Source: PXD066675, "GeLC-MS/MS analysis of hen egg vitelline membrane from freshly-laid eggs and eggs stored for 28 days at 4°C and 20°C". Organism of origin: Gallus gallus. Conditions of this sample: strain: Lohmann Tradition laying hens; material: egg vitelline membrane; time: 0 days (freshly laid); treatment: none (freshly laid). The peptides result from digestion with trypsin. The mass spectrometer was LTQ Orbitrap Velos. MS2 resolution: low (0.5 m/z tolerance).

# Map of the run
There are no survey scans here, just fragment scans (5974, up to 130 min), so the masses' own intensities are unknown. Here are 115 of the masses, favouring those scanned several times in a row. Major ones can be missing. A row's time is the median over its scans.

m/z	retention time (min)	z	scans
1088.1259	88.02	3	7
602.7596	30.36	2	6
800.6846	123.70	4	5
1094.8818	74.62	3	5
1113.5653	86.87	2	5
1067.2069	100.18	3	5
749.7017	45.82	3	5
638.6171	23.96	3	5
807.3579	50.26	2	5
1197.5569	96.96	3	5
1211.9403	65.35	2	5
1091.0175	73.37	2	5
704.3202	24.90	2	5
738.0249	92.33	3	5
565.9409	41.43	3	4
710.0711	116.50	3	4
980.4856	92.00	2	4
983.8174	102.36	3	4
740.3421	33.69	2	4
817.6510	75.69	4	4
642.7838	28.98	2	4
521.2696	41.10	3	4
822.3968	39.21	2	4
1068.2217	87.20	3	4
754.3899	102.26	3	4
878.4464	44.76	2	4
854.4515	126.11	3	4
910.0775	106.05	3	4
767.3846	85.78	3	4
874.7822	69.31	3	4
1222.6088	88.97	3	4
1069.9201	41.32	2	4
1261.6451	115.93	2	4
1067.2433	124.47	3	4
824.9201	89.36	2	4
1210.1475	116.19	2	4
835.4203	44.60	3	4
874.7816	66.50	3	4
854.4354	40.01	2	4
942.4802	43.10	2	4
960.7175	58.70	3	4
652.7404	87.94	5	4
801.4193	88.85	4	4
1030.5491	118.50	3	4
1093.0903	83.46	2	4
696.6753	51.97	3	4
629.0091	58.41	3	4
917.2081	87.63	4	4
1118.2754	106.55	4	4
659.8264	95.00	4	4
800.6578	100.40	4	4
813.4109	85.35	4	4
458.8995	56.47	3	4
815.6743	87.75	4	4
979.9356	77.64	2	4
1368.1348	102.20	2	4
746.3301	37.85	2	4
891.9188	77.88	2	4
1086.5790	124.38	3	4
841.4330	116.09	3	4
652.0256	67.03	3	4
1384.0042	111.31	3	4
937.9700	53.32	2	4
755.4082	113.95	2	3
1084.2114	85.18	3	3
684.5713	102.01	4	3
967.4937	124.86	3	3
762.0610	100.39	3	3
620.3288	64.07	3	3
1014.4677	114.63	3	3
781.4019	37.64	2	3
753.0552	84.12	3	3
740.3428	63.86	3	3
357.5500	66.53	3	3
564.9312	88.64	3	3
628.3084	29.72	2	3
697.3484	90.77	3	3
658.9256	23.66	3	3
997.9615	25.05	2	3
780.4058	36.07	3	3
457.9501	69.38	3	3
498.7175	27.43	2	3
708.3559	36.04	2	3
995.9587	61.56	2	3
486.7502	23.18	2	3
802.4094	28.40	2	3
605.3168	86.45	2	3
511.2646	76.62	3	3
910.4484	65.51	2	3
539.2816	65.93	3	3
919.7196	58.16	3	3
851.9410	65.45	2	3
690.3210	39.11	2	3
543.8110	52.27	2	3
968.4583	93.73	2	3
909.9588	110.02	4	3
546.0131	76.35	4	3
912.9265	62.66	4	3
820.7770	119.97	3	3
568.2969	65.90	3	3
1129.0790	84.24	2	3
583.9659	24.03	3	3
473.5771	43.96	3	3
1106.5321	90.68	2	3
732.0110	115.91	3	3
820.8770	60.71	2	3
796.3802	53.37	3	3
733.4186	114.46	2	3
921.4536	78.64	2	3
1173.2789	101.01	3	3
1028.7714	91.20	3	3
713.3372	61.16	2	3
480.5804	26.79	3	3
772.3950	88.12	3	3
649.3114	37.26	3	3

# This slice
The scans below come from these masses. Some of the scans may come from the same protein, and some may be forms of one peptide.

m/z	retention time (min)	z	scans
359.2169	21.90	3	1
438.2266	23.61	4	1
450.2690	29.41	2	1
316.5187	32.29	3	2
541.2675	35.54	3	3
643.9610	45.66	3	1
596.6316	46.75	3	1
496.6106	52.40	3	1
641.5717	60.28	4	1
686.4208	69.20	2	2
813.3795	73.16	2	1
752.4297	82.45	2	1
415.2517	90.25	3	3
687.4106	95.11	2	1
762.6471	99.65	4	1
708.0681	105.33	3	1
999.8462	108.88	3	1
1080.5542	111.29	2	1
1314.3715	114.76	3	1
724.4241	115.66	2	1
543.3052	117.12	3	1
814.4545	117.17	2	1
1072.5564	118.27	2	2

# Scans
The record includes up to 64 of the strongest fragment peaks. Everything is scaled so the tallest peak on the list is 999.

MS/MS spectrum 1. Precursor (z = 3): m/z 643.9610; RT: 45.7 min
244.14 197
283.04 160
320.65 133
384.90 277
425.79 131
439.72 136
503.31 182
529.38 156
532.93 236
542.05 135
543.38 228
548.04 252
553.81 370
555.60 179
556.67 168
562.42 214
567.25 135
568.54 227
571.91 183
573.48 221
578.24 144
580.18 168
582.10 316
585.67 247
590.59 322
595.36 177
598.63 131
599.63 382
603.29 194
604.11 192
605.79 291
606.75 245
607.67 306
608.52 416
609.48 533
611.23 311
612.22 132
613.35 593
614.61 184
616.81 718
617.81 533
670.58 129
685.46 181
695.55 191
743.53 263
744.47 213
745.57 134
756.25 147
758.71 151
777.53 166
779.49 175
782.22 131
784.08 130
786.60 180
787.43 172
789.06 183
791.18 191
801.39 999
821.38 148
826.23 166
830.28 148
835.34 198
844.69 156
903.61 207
Proposed peptide: no reliable match

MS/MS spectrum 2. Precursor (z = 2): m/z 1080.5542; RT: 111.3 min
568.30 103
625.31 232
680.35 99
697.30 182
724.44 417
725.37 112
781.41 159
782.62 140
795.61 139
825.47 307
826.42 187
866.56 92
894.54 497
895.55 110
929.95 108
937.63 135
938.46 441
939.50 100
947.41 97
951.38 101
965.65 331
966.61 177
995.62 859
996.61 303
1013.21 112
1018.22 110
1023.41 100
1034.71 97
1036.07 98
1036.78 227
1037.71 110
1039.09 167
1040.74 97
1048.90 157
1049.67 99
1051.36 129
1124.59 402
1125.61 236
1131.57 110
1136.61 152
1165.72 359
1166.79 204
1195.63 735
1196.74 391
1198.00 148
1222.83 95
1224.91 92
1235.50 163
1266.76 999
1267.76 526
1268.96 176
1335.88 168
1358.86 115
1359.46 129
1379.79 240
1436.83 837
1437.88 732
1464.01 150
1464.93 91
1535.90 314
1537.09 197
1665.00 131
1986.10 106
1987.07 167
Proposed peptide: VADPIEVGIAAEGLQEM[+15.9949]FVR, 0.99
Source protein: Vitellogenin-1 (VTG1, P87498)
Assigned peaks: y4 = 568.30; y5 = 697.30; y6 = 825.47; y7 = 938.46; y8 = 995.62; y9 = 1124.59; y10 = 1195.63; y11 = 1266.76; y12 = 1379.79; y13 = 1436.83; y14 = 1535.90; y15 = 1665.00; b6 = 625.31; b7 = 724.44; b8 = 781.41; b9 = 894.54; b10 = 965.65; b11 = 1036.78; b12 = 1165.72; b13 = 1222.83; b14 = 1335.88; b19 = 1986.10; y5-17 = 680.35; a9 = 866.56; a10 = 937.63; b7+i = 725.37; y6+i = 826.42; b9+i = 895.55; y7+i = 939.50; b10+i = 966.61; y8+i = 996.61; b11+i = 1037.71; y9+i = 1125.61; b12+i = 1166.79; y10+i = 1196.74; y11+i = 1267.76; y13+i = 1437.88; y14+i = 1537.09

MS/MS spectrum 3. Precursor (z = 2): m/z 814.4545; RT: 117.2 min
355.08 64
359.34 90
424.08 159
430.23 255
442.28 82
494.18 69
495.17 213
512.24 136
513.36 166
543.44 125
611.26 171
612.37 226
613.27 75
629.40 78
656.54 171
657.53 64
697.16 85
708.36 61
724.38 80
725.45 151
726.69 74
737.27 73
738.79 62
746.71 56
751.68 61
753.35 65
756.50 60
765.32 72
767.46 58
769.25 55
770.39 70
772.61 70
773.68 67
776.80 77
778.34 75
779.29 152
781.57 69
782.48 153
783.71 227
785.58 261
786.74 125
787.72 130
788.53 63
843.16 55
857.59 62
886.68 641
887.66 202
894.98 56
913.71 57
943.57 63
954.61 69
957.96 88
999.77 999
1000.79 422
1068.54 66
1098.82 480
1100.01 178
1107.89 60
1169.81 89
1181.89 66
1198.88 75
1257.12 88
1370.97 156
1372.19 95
Proposed peptide: QENSAVITELLAALR, 0.99
Source protein: TNF receptor superfamily member 6b (TNFRSF6B, A0A8V1A134)
Assigned peaks: y3 = 359.34; y4 = 430.23; y5 = 543.44; y6 = 656.54; y7 = 785.58; y8 = 886.68; y9 = 999.77; y10 = 1098.82; y11 = 1169.81; y13 = 1370.97; b6 = 629.40; b3-17 = 355.08; b4-17 = 442.28; b5-18 = 512.24; b5-17 = 513.36; b6-18 = 611.26; b6-17 = 612.37; b7-18 = 724.38; b7-17 = 725.45; b9-18 = 954.61; b10-17 = 1068.54; b6-17+i = 613.27; y6+i = 657.53; y7+i = 786.74; y8+i = 887.66; y9+i = 1000.79; y10+i = 1100.01

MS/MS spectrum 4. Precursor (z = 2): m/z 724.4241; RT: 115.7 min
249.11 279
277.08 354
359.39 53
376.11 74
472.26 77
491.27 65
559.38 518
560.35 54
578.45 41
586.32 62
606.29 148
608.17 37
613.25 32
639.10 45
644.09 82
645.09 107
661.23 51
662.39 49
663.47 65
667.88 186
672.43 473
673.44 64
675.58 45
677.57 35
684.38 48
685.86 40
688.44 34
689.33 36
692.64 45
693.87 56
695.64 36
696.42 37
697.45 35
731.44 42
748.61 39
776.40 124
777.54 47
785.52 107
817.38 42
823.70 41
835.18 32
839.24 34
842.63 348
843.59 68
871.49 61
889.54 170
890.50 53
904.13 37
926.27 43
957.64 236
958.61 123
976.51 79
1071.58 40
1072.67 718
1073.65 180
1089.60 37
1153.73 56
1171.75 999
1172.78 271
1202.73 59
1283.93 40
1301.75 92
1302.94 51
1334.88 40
Proposed peptide: IYVDDGLISLLVK, 0.99
Source protein: Pyruvate kinase PKM (PKM, P00548)
Assigned peaks: y3 = 359.39; y4 = 472.26; y5 = 559.38; y6 = 672.43; y7 = 785.52; y8 = 842.63; y9 = 957.64; y10 = 1072.67; y11 = 1171.75; y11^2 = 586.32; y12 = 1334.88; y12^2 = 667.88; b2 = 277.08; b3 = 376.11; b4 = 491.27; b5 = 606.29; b7 = 776.40; b8 = 889.54; b9 = 976.51; b10 = 1089.60; b11 = 1202.73; b12 = 1301.75; y11-18 = 1153.73; b8-18 = 871.49; b10-18 = 1071.58; a2 = 249.11; y5+i = 560.35; y6+i = 673.44; b7+i = 777.54; y8+i = 843.59; b8+i = 890.50; y9+i = 958.61; y10+i = 1073.65; y11+i = 1172.78; b12+i = 1302.94

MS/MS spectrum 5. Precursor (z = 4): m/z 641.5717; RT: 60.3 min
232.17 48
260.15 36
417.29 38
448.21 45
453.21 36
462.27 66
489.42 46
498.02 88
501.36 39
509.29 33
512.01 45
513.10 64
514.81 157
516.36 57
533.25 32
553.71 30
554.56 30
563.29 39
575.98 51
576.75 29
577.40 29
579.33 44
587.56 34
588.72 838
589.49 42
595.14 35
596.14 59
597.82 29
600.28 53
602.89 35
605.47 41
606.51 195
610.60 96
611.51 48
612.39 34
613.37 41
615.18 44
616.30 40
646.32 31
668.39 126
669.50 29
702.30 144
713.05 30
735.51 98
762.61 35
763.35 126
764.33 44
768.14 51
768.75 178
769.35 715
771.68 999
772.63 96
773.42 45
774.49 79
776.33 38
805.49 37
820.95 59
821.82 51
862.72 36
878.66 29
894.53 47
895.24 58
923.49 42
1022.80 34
Proposed peptide: C[+57.0215]VTVTSKFVPSKDNPEEEVLER, 0.99
Source protein: Joining chain of multimeric IgA and IgM (JCHAIN, E1BY93)
Assigned peaks: y3 = 417.29; y4 = 516.36; y6 = 774.49; y13^2 = 771.68; y13^3 = 514.81; y14^2 = 820.95; y15^2 = 894.53; y18^3 = 702.30; y19^3 = 735.51; y20^3 = 768.75; b2 = 260.15; b7 = 776.33; b8 = 923.49; a2 = 232.17

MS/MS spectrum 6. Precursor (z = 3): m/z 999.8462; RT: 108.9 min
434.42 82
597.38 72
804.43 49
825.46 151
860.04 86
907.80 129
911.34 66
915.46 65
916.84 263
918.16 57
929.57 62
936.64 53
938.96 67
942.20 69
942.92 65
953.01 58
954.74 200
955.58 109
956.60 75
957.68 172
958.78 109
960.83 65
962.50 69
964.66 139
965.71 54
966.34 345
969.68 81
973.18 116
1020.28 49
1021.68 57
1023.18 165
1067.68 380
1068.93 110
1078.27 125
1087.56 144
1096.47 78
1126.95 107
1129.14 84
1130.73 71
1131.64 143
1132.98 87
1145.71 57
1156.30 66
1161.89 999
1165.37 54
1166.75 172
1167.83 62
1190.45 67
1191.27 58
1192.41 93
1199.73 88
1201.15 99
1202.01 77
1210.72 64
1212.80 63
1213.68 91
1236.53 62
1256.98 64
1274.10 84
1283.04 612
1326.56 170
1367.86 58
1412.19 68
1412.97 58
Proposed peptide: TYQLLLRDQGSEEGQLVLEDIYSTAR, 0.90
Source protein: Leucine rich repeat neuronal 4 (LRRN4, A0A8V0Z6Z2)
Assigned peaks: y4 = 434.42; y5 = 597.38; y7 = 825.46; y8 = 954.74; y9 = 1067.68; y10 = 1166.75; y21^2 = 1190.45; b9 = 1131.64; b15^2 = 860.04; b16^2 = 916.84; b17^2 = 966.34; b21^2 = 1201.15; b22^2 = 1283.04; b23^2 = 1326.56; y8-18 = 936.64; b16-18^2 = 907.80; b19-18^2 = 1078.27; b21-18^2 = 1192.41; y8+i = 955.58; y10+i = 1167.83

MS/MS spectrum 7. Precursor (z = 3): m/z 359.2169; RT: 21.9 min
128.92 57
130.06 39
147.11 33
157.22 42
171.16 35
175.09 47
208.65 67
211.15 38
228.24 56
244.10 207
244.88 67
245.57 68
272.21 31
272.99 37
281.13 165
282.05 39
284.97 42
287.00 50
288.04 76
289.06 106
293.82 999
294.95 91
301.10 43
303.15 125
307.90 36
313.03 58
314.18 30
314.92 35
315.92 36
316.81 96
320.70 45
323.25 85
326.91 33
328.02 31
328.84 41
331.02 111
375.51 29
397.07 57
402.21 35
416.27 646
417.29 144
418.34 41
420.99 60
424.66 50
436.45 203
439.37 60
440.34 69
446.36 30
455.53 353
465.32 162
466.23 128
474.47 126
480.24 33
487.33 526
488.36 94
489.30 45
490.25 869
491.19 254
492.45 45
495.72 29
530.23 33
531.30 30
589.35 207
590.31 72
Proposed peptide: ARFDVALRK, 0.99
Source protein: Long intergenic non-protein coding RNA 954 (LINC00954, A0A8V0XAA5)
Assigned peaks: y1 = 147.11; y2 = 303.15; y3 = 416.27; y4 = 487.33; y4^2 = 244.10; y5^2 = 293.82; b2 = 228.24; b4 = 490.25; b5 = 589.35; b6^2 = 331.02; b8^2 = 465.32; b2-17 = 211.15; y3+i = 417.29; y4+i = 488.36; b4+i = 491.19; b5+i = 590.31

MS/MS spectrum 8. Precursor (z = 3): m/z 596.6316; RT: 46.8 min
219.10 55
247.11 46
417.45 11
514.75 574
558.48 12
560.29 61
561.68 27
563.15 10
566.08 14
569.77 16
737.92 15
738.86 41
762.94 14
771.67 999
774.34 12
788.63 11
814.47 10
Proposed peptide: FVPSKDNPEEEVLER, 0.90
Source protein: Joining chain of multimeric IgA and IgM (JCHAIN, E1BY93)
Assigned peaks: y13^2 = 771.67; y13^3 = 514.75; b2 = 247.11; a2 = 219.10

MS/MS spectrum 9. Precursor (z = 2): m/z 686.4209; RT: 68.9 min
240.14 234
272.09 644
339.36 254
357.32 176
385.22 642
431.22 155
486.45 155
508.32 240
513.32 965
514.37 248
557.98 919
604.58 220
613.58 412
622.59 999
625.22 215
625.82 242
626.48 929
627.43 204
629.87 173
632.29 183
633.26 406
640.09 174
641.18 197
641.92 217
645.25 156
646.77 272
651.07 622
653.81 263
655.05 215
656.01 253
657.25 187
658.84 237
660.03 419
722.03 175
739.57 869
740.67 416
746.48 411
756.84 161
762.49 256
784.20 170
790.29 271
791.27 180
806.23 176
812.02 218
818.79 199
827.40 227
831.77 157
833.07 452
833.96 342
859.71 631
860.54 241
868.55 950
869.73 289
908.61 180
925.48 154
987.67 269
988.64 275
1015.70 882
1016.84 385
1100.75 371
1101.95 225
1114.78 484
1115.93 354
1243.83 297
Proposed peptide: KEVFELLKIPR, 0.99
Source protein: Uromodulin (UMOD, A0A8V0ZX78)
Assigned peaks: y2 = 272.09; y3 = 385.22; y4 = 513.32; y5 = 626.48; y6 = 739.57; y7 = 868.55; y8 = 1015.70; y8^2 = 508.32; y9 = 1114.78; y9^2 = 557.98; y10 = 1243.83; y10^2 = 622.59; b3 = 357.32; b5 = 633.26; b6 = 746.48; b8 = 987.67; b9 = 1100.75; b2-18 = 240.14; y4+i = 514.37; y5+i = 627.43; y6+i = 740.67; y7+i = 869.73; y8+i = 1016.84; y9+i = 1115.93

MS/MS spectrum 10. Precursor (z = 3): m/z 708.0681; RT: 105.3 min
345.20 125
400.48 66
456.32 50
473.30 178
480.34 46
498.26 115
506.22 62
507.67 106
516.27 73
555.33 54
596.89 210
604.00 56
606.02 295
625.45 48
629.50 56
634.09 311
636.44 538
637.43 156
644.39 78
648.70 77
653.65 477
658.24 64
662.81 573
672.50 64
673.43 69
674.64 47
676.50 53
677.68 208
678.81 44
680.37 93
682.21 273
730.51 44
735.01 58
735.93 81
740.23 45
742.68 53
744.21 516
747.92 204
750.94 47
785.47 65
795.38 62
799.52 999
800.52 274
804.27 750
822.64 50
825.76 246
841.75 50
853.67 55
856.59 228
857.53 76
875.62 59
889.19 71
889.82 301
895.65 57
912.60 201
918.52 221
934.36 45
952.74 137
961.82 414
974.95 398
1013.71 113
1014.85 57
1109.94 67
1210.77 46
Proposed peptide: SIDTVIKVPGVTLYYQGLR, 0.99
Source protein: Vitellogenin-1 (VTG1, P87498)
Assigned peaks: y3 = 345.20; y4 = 473.30; y5 = 636.44; y6 = 799.52; y7 = 912.60; y8 = 1013.71; y8^2 = 507.67; y11^2 = 634.09; y13^2 = 747.92; y14^2 = 804.27; y15^2 = 853.67; y17^2 = 961.82; b5 = 516.27; b6 = 629.50; b8 = 856.59; b11^2 = 555.33; b12 = 1210.77; b12^2 = 606.02; b13^2 = 662.81; b14^2 = 744.21; b15^2 = 825.76; b16^2 = 889.82; b18^2 = 974.95; y4-17 = 456.32; y17-18^2 = 952.74; b5-18 = 498.26; b12-18^2 = 596.89; b13-18^2 = 653.65; b14-18^2 = 735.01; y5+i = 637.43; y6+i = 800.52; b8+i = 857.53; y8+i = 1014.85

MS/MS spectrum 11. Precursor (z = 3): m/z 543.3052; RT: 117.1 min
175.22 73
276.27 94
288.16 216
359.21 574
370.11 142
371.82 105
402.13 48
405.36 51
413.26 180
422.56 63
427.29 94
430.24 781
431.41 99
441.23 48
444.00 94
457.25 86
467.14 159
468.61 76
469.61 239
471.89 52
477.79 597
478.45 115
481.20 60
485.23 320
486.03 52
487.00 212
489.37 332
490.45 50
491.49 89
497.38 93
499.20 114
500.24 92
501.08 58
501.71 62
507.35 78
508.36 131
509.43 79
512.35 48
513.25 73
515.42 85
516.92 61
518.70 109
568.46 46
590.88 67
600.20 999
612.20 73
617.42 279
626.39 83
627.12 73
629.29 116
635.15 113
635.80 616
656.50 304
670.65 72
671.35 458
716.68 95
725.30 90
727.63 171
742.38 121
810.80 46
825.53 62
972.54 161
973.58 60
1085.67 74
Same neutral mass as scan 3, in a different charge state and at about the same time. The peaks in common include scan 3's b6, y3, y4 and y6.
Proposed peptide: QENSAVITELLAALR, 0.99
Source protein: TNF receptor superfamily member 6b (TNFRSF6B, A0A8V1A134)
Assigned peaks: y1 = 175.22; y2 = 288.16; y3 = 359.21; y4 = 430.24; y6 = 656.50; y8^2 = 444.00; b6 = 629.29; b7 = 742.38; b7^2 = 371.82; b9 = 972.54; b9^2 = 487.00; b10 = 1085.67; b11^2 = 600.20; b12^2 = 635.80; b13^2 = 671.35; b14^2 = 727.63; y9-18^2 = 491.49; b4-18 = 441.23; b5-17 = 513.25; b6-17 = 612.20; b9-18^2 = 477.79; b11-18^2 = 590.88; b12-18^2 = 626.39; y4-17 or b8-18^2 = 413.26; y4+i = 431.41; b9+i = 973.58

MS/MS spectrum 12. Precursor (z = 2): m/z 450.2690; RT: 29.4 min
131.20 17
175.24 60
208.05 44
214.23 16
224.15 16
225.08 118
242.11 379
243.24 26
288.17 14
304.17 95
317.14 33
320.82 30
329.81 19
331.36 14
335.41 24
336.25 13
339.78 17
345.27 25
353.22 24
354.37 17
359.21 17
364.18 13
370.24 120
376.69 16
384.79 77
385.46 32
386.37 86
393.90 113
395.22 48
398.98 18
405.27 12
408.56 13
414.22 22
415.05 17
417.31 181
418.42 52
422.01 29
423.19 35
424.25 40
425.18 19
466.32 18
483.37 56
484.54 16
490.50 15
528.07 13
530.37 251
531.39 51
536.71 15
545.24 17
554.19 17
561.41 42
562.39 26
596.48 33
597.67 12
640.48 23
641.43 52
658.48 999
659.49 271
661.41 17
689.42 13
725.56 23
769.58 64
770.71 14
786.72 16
Proposed peptide: LQQILER, 0.99
Source protein: TNF receptor superfamily member 6b (TNFRSF6B, A0A8V1A134)
Assigned peaks: y1 = 175.24; y2 = 304.17; y3 = 417.31; y4 = 530.37; y5 = 658.48; y6^2 = 393.90; b2 = 242.11; b3 = 370.24; b4 = 483.37; b5 = 596.48; b6 = 725.56; y5-18 = 640.48; y5-17 = 641.43; y6-17 = 769.58; b2-17 = 225.08; b3-17 = 353.22; y3+i = 418.42; b4+i = 484.54; y4+i = 531.39; b5+i = 597.67; y5+i = 659.49; y6-17+i = 770.71

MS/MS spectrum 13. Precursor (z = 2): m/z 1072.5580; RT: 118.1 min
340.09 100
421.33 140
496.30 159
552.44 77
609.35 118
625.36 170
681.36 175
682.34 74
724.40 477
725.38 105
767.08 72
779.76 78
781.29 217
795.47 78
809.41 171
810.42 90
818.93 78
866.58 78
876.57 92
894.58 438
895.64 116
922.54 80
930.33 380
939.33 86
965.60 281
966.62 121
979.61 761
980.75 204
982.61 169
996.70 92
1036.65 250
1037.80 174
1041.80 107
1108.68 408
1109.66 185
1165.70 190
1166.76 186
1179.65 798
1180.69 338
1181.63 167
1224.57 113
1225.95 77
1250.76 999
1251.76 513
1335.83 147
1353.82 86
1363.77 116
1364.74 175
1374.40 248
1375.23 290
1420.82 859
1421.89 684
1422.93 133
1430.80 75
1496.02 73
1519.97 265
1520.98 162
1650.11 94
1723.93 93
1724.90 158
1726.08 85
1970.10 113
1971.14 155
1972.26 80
Relative to scan 2, this peptide measures about 15.99 Da lighter. The peaks in common include that scan's b6, b7, b9, b10, b11, b12 and b14. Shifted by that mass: scan 2's b19 to 1970.10, y4 to 552.44, y5 to 681.36, y6 to 809.41, y7 to 922.54.
Proposed peptide: VADPIEVGIAAEGLQEMFVR, 0.99
Source protein: Vitellogenin-1 (VTG1, P87498)
Assigned peaks: y3 = 421.33; y4 = 552.44; y5 = 681.36; y6 = 809.41; y7 = 922.54; y8 = 979.61; y9 = 1108.68; y10 = 1179.65; y11 = 1250.76; y12 = 1363.77; y13 = 1420.82; y14 = 1519.97; y17^2 = 930.33; b5 = 496.30; b6 = 625.36; b7 = 724.40; b9 = 894.58; b10 = 965.60; b11 = 1036.65; b12 = 1165.70; b14 = 1335.83; b17 = 1723.93; b19 = 1970.10; b9-18 = 876.57; a9 = 866.58; b7+i = 725.38; y6+i = 810.42; b9+i = 895.64; b10+i = 966.62; y8+i = 980.75; b11+i = 1037.80; y9+i = 1109.66; y10+i = 1180.69; y11+i = 1251.76; y13+i = 1421.89; y14+i = 1520.98; b19+i = 1971.14

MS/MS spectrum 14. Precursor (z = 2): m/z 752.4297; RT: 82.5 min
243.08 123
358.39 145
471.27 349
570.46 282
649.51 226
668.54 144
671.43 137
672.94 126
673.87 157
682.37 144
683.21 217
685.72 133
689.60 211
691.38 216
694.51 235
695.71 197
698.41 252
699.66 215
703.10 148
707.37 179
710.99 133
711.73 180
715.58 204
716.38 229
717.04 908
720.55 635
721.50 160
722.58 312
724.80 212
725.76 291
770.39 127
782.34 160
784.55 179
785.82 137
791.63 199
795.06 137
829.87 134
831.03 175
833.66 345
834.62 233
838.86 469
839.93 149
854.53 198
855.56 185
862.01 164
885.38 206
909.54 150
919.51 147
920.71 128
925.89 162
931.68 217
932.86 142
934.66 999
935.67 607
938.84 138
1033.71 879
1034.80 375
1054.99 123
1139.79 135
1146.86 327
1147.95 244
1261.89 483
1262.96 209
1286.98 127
Proposed peptide: NKDIVTIANAVFAK, 0.99
Source protein: Serpin family E member 2 (SERPINE2, A0A8V1ACC3)
Assigned peaks: y6 = 649.51; y7 = 720.55; y8 = 833.66; y9 = 934.66; y10 = 1033.71; y11 = 1146.86; y12 = 1261.89; b3 = 358.39; b4 = 471.27; b5 = 570.46; b6 = 671.43; b7 = 784.55; b11 = 1139.79; b12 = 1286.98; y7+i = 721.50; y8+i = 834.62; y9+i = 935.67; y10+i = 1034.80; y11+i = 1147.95; y12+i = 1262.96

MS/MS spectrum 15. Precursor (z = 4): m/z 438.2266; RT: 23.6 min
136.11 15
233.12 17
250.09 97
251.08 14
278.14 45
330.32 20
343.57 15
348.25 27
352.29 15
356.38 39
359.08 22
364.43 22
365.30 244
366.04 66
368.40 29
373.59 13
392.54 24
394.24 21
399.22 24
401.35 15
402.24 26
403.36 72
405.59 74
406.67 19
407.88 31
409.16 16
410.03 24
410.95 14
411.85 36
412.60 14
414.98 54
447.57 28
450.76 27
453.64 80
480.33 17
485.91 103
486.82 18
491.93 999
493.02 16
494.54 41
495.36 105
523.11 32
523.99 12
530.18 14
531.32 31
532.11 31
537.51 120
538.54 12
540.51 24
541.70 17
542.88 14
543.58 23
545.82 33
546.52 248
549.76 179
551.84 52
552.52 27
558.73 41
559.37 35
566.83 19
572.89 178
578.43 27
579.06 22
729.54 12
Proposed peptide: NYDRVNC[+57.0215]VGLFHKK, 0.99
Source protein: Chicken beta-microseminoprotein-like 3 (A0A8M0FGD4)
Assigned peaks: y4 = 559.37; y7^2 = 414.98; y9^2 = 551.84; y12^3 = 491.93; b2 = 278.14; y3-18 = 394.24; a2 = 250.09; y6^2 or a3 = 365.30

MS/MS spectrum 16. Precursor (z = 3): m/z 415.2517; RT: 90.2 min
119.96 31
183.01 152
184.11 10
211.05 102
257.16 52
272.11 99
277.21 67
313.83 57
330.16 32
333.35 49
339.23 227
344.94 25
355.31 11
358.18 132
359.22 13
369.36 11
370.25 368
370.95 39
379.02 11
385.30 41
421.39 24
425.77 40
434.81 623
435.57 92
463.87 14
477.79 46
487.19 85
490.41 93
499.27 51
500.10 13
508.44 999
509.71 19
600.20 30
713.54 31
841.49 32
Compared with scan 9, the neutral mass is about 128.09 Da lighter. Shared peaks include that scan's y2, y3 and y8^2.
Proposed peptide: EVFELLKIPR, 0.99
Source protein: Uromodulin (UMOD, A0A8V0ZX78)
Assigned peaks: y2 = 272.11; y3 = 385.30; y4^2 = 257.16; y5^2 = 313.83; y6^2 = 370.25; y7^2 = 434.81; y8^2 = 508.44; y8^3 = 339.23; y7-18^2 = 425.77; y8-18^2 = 499.27; b2-18 = 211.05; b3-18 = 358.18; b7-18 = 841.49; b7-18^2 = 421.39; b8-18^2 = 477.79; b4-18 or b8^2 = 487.19; immonium F = 119.96; b3-18+i = 359.22

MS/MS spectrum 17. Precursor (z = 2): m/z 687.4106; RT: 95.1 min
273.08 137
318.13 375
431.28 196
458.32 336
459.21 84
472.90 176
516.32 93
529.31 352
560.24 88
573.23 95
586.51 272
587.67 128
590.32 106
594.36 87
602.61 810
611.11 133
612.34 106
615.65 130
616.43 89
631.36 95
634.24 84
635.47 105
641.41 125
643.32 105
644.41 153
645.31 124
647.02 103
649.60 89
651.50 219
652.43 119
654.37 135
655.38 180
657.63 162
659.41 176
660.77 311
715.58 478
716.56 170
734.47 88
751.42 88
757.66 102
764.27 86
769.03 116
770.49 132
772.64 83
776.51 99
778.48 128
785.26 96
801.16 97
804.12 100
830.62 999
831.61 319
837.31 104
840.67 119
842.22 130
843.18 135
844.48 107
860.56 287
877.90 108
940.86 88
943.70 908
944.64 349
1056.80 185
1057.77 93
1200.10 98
Proposed peptide: GLFIIDEKGILR, 0.99
Source protein: Peroxiredoxin-1 (PRDX1, P0CB50)
Assigned peaks: y4 = 458.32; y5 = 586.51; y6 = 715.58; y7 = 830.62; y8 = 943.70; y9 = 1056.80; y9^2 = 529.31; y10^2 = 602.61; b3 = 318.13; b4 = 431.28; b6 = 659.41; b6-18 = 641.41; b7-18 = 770.49; y4+i = 459.21; y5+i = 587.67; y6+i = 716.56; y7+i = 831.61; y8+i = 944.64; y9+i = 1057.77

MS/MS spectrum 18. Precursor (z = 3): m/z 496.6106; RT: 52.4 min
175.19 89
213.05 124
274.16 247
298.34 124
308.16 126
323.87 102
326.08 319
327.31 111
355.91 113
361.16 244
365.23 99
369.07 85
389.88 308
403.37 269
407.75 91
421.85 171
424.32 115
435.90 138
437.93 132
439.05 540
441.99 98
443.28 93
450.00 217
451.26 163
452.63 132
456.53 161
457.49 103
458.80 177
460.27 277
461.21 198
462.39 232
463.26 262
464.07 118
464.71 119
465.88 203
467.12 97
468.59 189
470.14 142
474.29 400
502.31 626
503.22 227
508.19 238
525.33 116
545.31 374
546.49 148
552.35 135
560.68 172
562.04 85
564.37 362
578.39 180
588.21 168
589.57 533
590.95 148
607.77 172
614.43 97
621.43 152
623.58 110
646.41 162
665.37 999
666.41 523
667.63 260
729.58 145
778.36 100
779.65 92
Proposed peptide: RLGESADLTAISVR, 0.99
Source protein: Vitellogenin 3 (VTG3, A0A8V0ZF17)
Assigned peaks: y1 = 175.19; y2 = 274.16; y3 = 361.16; y4 = 474.29; y5 = 545.31; y6 = 646.41; y8^2 = 437.93; b6 = 614.43; b7^2 = 365.23; b8^2 = 421.85; b11^2 = 564.37; b12^2 = 607.77; y5+i = 546.49

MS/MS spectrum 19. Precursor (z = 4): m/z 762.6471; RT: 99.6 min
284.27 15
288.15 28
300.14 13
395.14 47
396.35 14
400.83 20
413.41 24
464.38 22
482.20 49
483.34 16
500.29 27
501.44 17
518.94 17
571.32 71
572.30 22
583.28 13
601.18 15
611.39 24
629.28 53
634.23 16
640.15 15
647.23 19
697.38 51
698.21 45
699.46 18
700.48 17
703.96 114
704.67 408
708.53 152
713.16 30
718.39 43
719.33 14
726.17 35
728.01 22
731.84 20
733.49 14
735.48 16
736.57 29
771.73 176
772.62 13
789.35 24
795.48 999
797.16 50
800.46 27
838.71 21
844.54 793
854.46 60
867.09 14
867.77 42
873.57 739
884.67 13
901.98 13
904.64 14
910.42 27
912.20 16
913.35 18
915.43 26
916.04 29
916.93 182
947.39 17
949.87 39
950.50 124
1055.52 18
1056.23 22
Proposed peptide: EATESFASDPITYRPVAIALDTKGPEIR, 0.90
Source protein: Pyruvate kinase PKM (PKM, P00548)
Assigned peaks: y2 = 288.15; y5 = 571.32; y7 = 800.46; y8 = 915.43; y17^2 = 950.50; y21^3 = 771.73; y22^3 = 795.48; y23^3 = 844.54; y24^3 = 873.57; b5-18 = 500.29; b7-18 = 718.39; y5+i = 572.30; b7-18+i = 719.33

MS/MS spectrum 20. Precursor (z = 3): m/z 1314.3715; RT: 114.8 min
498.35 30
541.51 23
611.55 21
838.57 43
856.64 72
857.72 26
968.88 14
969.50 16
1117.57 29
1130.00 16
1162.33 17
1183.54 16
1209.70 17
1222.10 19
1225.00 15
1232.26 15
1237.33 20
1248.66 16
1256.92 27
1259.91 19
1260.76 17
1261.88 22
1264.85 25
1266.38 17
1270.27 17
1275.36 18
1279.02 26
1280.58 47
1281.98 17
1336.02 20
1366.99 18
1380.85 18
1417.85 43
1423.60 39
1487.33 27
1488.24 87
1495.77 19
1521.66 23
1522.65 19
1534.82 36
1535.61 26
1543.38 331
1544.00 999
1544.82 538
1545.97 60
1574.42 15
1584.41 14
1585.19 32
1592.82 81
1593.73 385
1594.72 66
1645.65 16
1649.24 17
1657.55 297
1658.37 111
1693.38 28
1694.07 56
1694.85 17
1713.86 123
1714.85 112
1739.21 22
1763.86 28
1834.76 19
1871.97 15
Against scan 10, this peptide measures about 1818.91 Da heavier. Shared peaks include that scan's b8. Moved by the same mass, divided by the ion's charge: that scan's y11^2 to 1543.38 (y28^2 here), y14^2 to 1713.86 (y31^2 here).
Proposed peptide: SIDTVIKVPGVTLYYQGLRVPFTLPLGPSSSSYETR, 0.60; alternatively something unlisted, 0.40
Source protein: a variant or close relative of Vitellogenin-1 (VTG1, P87498), if the peptide is right
Assigned peaks: y12 = 1280.58; y28^2 = 1543.38; y29^2 = 1592.82; y31^2 = 1713.86; b8 = 856.64; b5-18 = 498.35; b8-18 = 838.57; b8+i = 857.72

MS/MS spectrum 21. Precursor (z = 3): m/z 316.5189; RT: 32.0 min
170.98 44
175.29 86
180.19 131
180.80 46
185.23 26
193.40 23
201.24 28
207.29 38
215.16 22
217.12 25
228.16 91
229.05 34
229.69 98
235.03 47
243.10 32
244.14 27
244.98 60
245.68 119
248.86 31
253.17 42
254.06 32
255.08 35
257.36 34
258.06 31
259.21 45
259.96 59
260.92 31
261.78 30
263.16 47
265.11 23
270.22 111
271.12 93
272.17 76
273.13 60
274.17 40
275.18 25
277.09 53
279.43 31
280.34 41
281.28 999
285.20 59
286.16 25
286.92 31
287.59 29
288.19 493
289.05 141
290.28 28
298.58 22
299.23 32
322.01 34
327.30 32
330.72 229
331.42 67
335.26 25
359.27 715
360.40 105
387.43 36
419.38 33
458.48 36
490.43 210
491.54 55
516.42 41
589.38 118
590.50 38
Compared with scan 7, this peptide measures about 128.09 Da lighter. Recurring here: scan 7's b2, b4, b5 and b6^2. Shifted by that mass, divided by the ion's charge: that scan's y2 to 175.29 (y1 here), y3 to 288.19 (y2 here), y4 to 359.27 (y3 here), y4^2 to 180.19 (y3^2 here), y5^2 to 229.69 (y4^2 here).
Proposed peptide: ARFDVALR, 0.99
Source protein: Long intergenic non-protein coding RNA 954 (LINC00954, A0A8V0XAA5)
Assigned peaks: y1 = 175.29; y2 = 288.19; y3 = 359.27; y3^2 = 180.19; y4^2 = 229.69; b2 = 228.16; b4 = 490.43; b4^2 = 245.68; b5 = 589.38; b6^2 = 330.72; y2-18 = 270.22; y3+i = 360.40; b4+i = 491.54; b5+i = 590.50

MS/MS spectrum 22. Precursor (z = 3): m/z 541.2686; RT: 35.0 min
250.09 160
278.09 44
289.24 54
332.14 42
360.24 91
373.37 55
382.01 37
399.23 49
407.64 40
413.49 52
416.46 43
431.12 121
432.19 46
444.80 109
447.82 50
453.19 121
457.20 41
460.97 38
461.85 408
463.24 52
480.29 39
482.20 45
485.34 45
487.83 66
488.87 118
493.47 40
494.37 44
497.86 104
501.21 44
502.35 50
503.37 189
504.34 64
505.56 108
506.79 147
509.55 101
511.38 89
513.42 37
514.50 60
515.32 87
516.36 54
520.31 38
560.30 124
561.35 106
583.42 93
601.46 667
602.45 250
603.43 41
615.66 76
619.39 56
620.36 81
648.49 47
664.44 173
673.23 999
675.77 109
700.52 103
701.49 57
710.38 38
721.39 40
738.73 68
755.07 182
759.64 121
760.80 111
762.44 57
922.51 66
Proposed peptide: NYDRVNC[+57.0215]VGLFHK, 0.99
Source protein: Chicken beta-microseminoprotein-like 3 (A0A8M0FGD4)
Assigned peaks: y5 = 601.46; y6 = 700.52; y8^2 = 487.83; y10^2 = 615.66; y11^2 = 673.23; b2 = 278.09; b5 = 648.49; b6 = 762.44; b6^2 = 382.01; b7 = 922.51; b7^2 = 461.85; b8^2 = 511.38; y5-18 = 583.42; a2 = 250.09; a5 = 620.36; y7^2 or y3 = 431.12; y5+i = 602.45; y6+i = 701.49

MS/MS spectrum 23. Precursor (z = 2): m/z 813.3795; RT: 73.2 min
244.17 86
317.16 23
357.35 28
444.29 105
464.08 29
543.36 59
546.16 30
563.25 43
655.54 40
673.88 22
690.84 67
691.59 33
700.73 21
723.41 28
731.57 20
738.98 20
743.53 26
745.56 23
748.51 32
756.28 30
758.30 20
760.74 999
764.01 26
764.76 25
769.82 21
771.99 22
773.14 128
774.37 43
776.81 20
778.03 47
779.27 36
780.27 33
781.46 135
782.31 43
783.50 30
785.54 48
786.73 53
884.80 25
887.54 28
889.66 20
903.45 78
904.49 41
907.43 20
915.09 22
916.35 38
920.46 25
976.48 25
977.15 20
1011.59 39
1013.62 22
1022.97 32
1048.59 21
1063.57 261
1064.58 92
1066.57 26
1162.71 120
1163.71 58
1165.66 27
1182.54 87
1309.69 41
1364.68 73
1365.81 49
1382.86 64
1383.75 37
Proposed peptide: MNAM[+15.9949]VC[+57.0215]C[+57.0215]SLVSIPK, 0.99
Source protein: Chicken beta-microseminoprotein-like 3 (A0A8M0FGD4)
Assigned peaks: y2 = 244.17; y3 = 357.35; y4 = 444.29; y5 = 543.36; y7 = 743.53; y8 = 903.45; y9 = 1063.57; y10 = 1162.71; y11 = 1309.69; y12^2 = 690.84; b3 = 317.16; b4 = 464.08; b5 = 563.25; b6 = 723.41; b10 = 1182.54; b5-17 = 546.16; b12-18 = 1364.68; y8+i = 904.49; y9+i = 1064.58; y10+i = 1163.71; b12-18+i = 1365.81

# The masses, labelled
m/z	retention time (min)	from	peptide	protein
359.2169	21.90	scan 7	ARFDVALRK	Long intergenic non-protein coding RNA 954 (A0A8V0XAA5)
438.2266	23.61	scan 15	NYDRVNC[+57.0215]VGLFHKK	Chicken beta-microseminoprotein-like 3 (A0A8M0FGD4)
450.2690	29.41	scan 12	LQQILER	TNFRSF6B
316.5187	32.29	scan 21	ARFDVALR	Long intergenic non-protein coding RNA 954 (A0A8V0XAA5)
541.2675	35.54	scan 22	NYDRVNC[+57.0215]VGLFHK	Chicken beta-microseminoprotein-like 3 (A0A8M0FGD4)
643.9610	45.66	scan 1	unlabelled	-
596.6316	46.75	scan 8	FVPSKDNPEEEVLER	JCHAIN
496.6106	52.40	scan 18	RLGESADLTAISVR	VTG3
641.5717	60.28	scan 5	C[+57.0215]VTVTSKFVPSKDNPEEEVLER	JCHAIN
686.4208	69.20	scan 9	KEVFELLKIPR	UMOD
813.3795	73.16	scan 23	MNAM[+15.9949]VC[+57.0215]C[+57.0215]SLVSIPK	Chicken beta-microseminoprotein-like 3 (A0A8M0FGD4)
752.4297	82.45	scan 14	NKDIVTIANAVFAK	SERPINE2
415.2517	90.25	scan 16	EVFELLKIPR	UMOD
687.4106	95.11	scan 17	GLFIIDEKGILR	PRDX1
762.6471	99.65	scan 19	EATESFASDPITYRPVAIALDTKGPEIR	PKM
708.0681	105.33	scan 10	SIDTVIKVPGVTLYYQGLR	VTG1
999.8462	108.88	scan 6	TYQLLLRDQGSEEGQLVLEDIYSTAR	LRRN4
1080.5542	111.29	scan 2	VADPIEVGIAAEGLQEM[+15.9949]FVR	VTG1
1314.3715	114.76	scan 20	SIDTVIKVPGVTLYYQGLRVPFTLPLGPSSSSYETR (uncertain)	a variant or close relative of VTG1, if the peptide is right
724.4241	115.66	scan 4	IYVDDGLISLLVK	PKM
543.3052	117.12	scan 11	QENSAVITELLAALR	TNFRSF6B
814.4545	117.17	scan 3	QENSAVITELLAALR	TNFRSF6B
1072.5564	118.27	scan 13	VADPIEVGIAAEGLQEMFVR	VTG1

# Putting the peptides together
- Scans 2, 10 and 13: 2 peptides of Vitellogenin-1 (VTG1, P87498). These scans cover residues 674-693 and 1584-1602 of its 1912 residues. Scan 20 may belong here too.
- Scans 3, 11 and 12: 2 peptides of TNF receptor superfamily member 6b (TNFRSF6B, A0A8V1A134). These scans cover residues 279-285 and 311-325 of its 342 residues.
- Scans 4 and 19: 2 peptides of Pyruvate kinase PKM (PKM, P00548). These scans cover residues 92-119 and 173-185 of its 530 residues.
- Scans 5 and 8: 2 peptides of Joining chain of multimeric IgA and IgM (JCHAIN, E1BY93). These scans cover residues 39-60 of its 158 residues.
- Scans 7 and 21: 2 peptides of Long intergenic non-protein coding RNA 954 (LINC00954, A0A8V0XAA5). These scans cover residues 572-580 of its 911 residues.
- Scans 9 and 16: 2 peptides of Uromodulin (UMOD, A0A8V0ZX78). These scans cover residues 99-109 of its 419 residues.
- Scans 15, 22 and 23: 3 peptides of Chicken beta-microseminoprotein-like 3 (A0A8M0FGD4). These scans cover residues 37-64 of its 87 residues.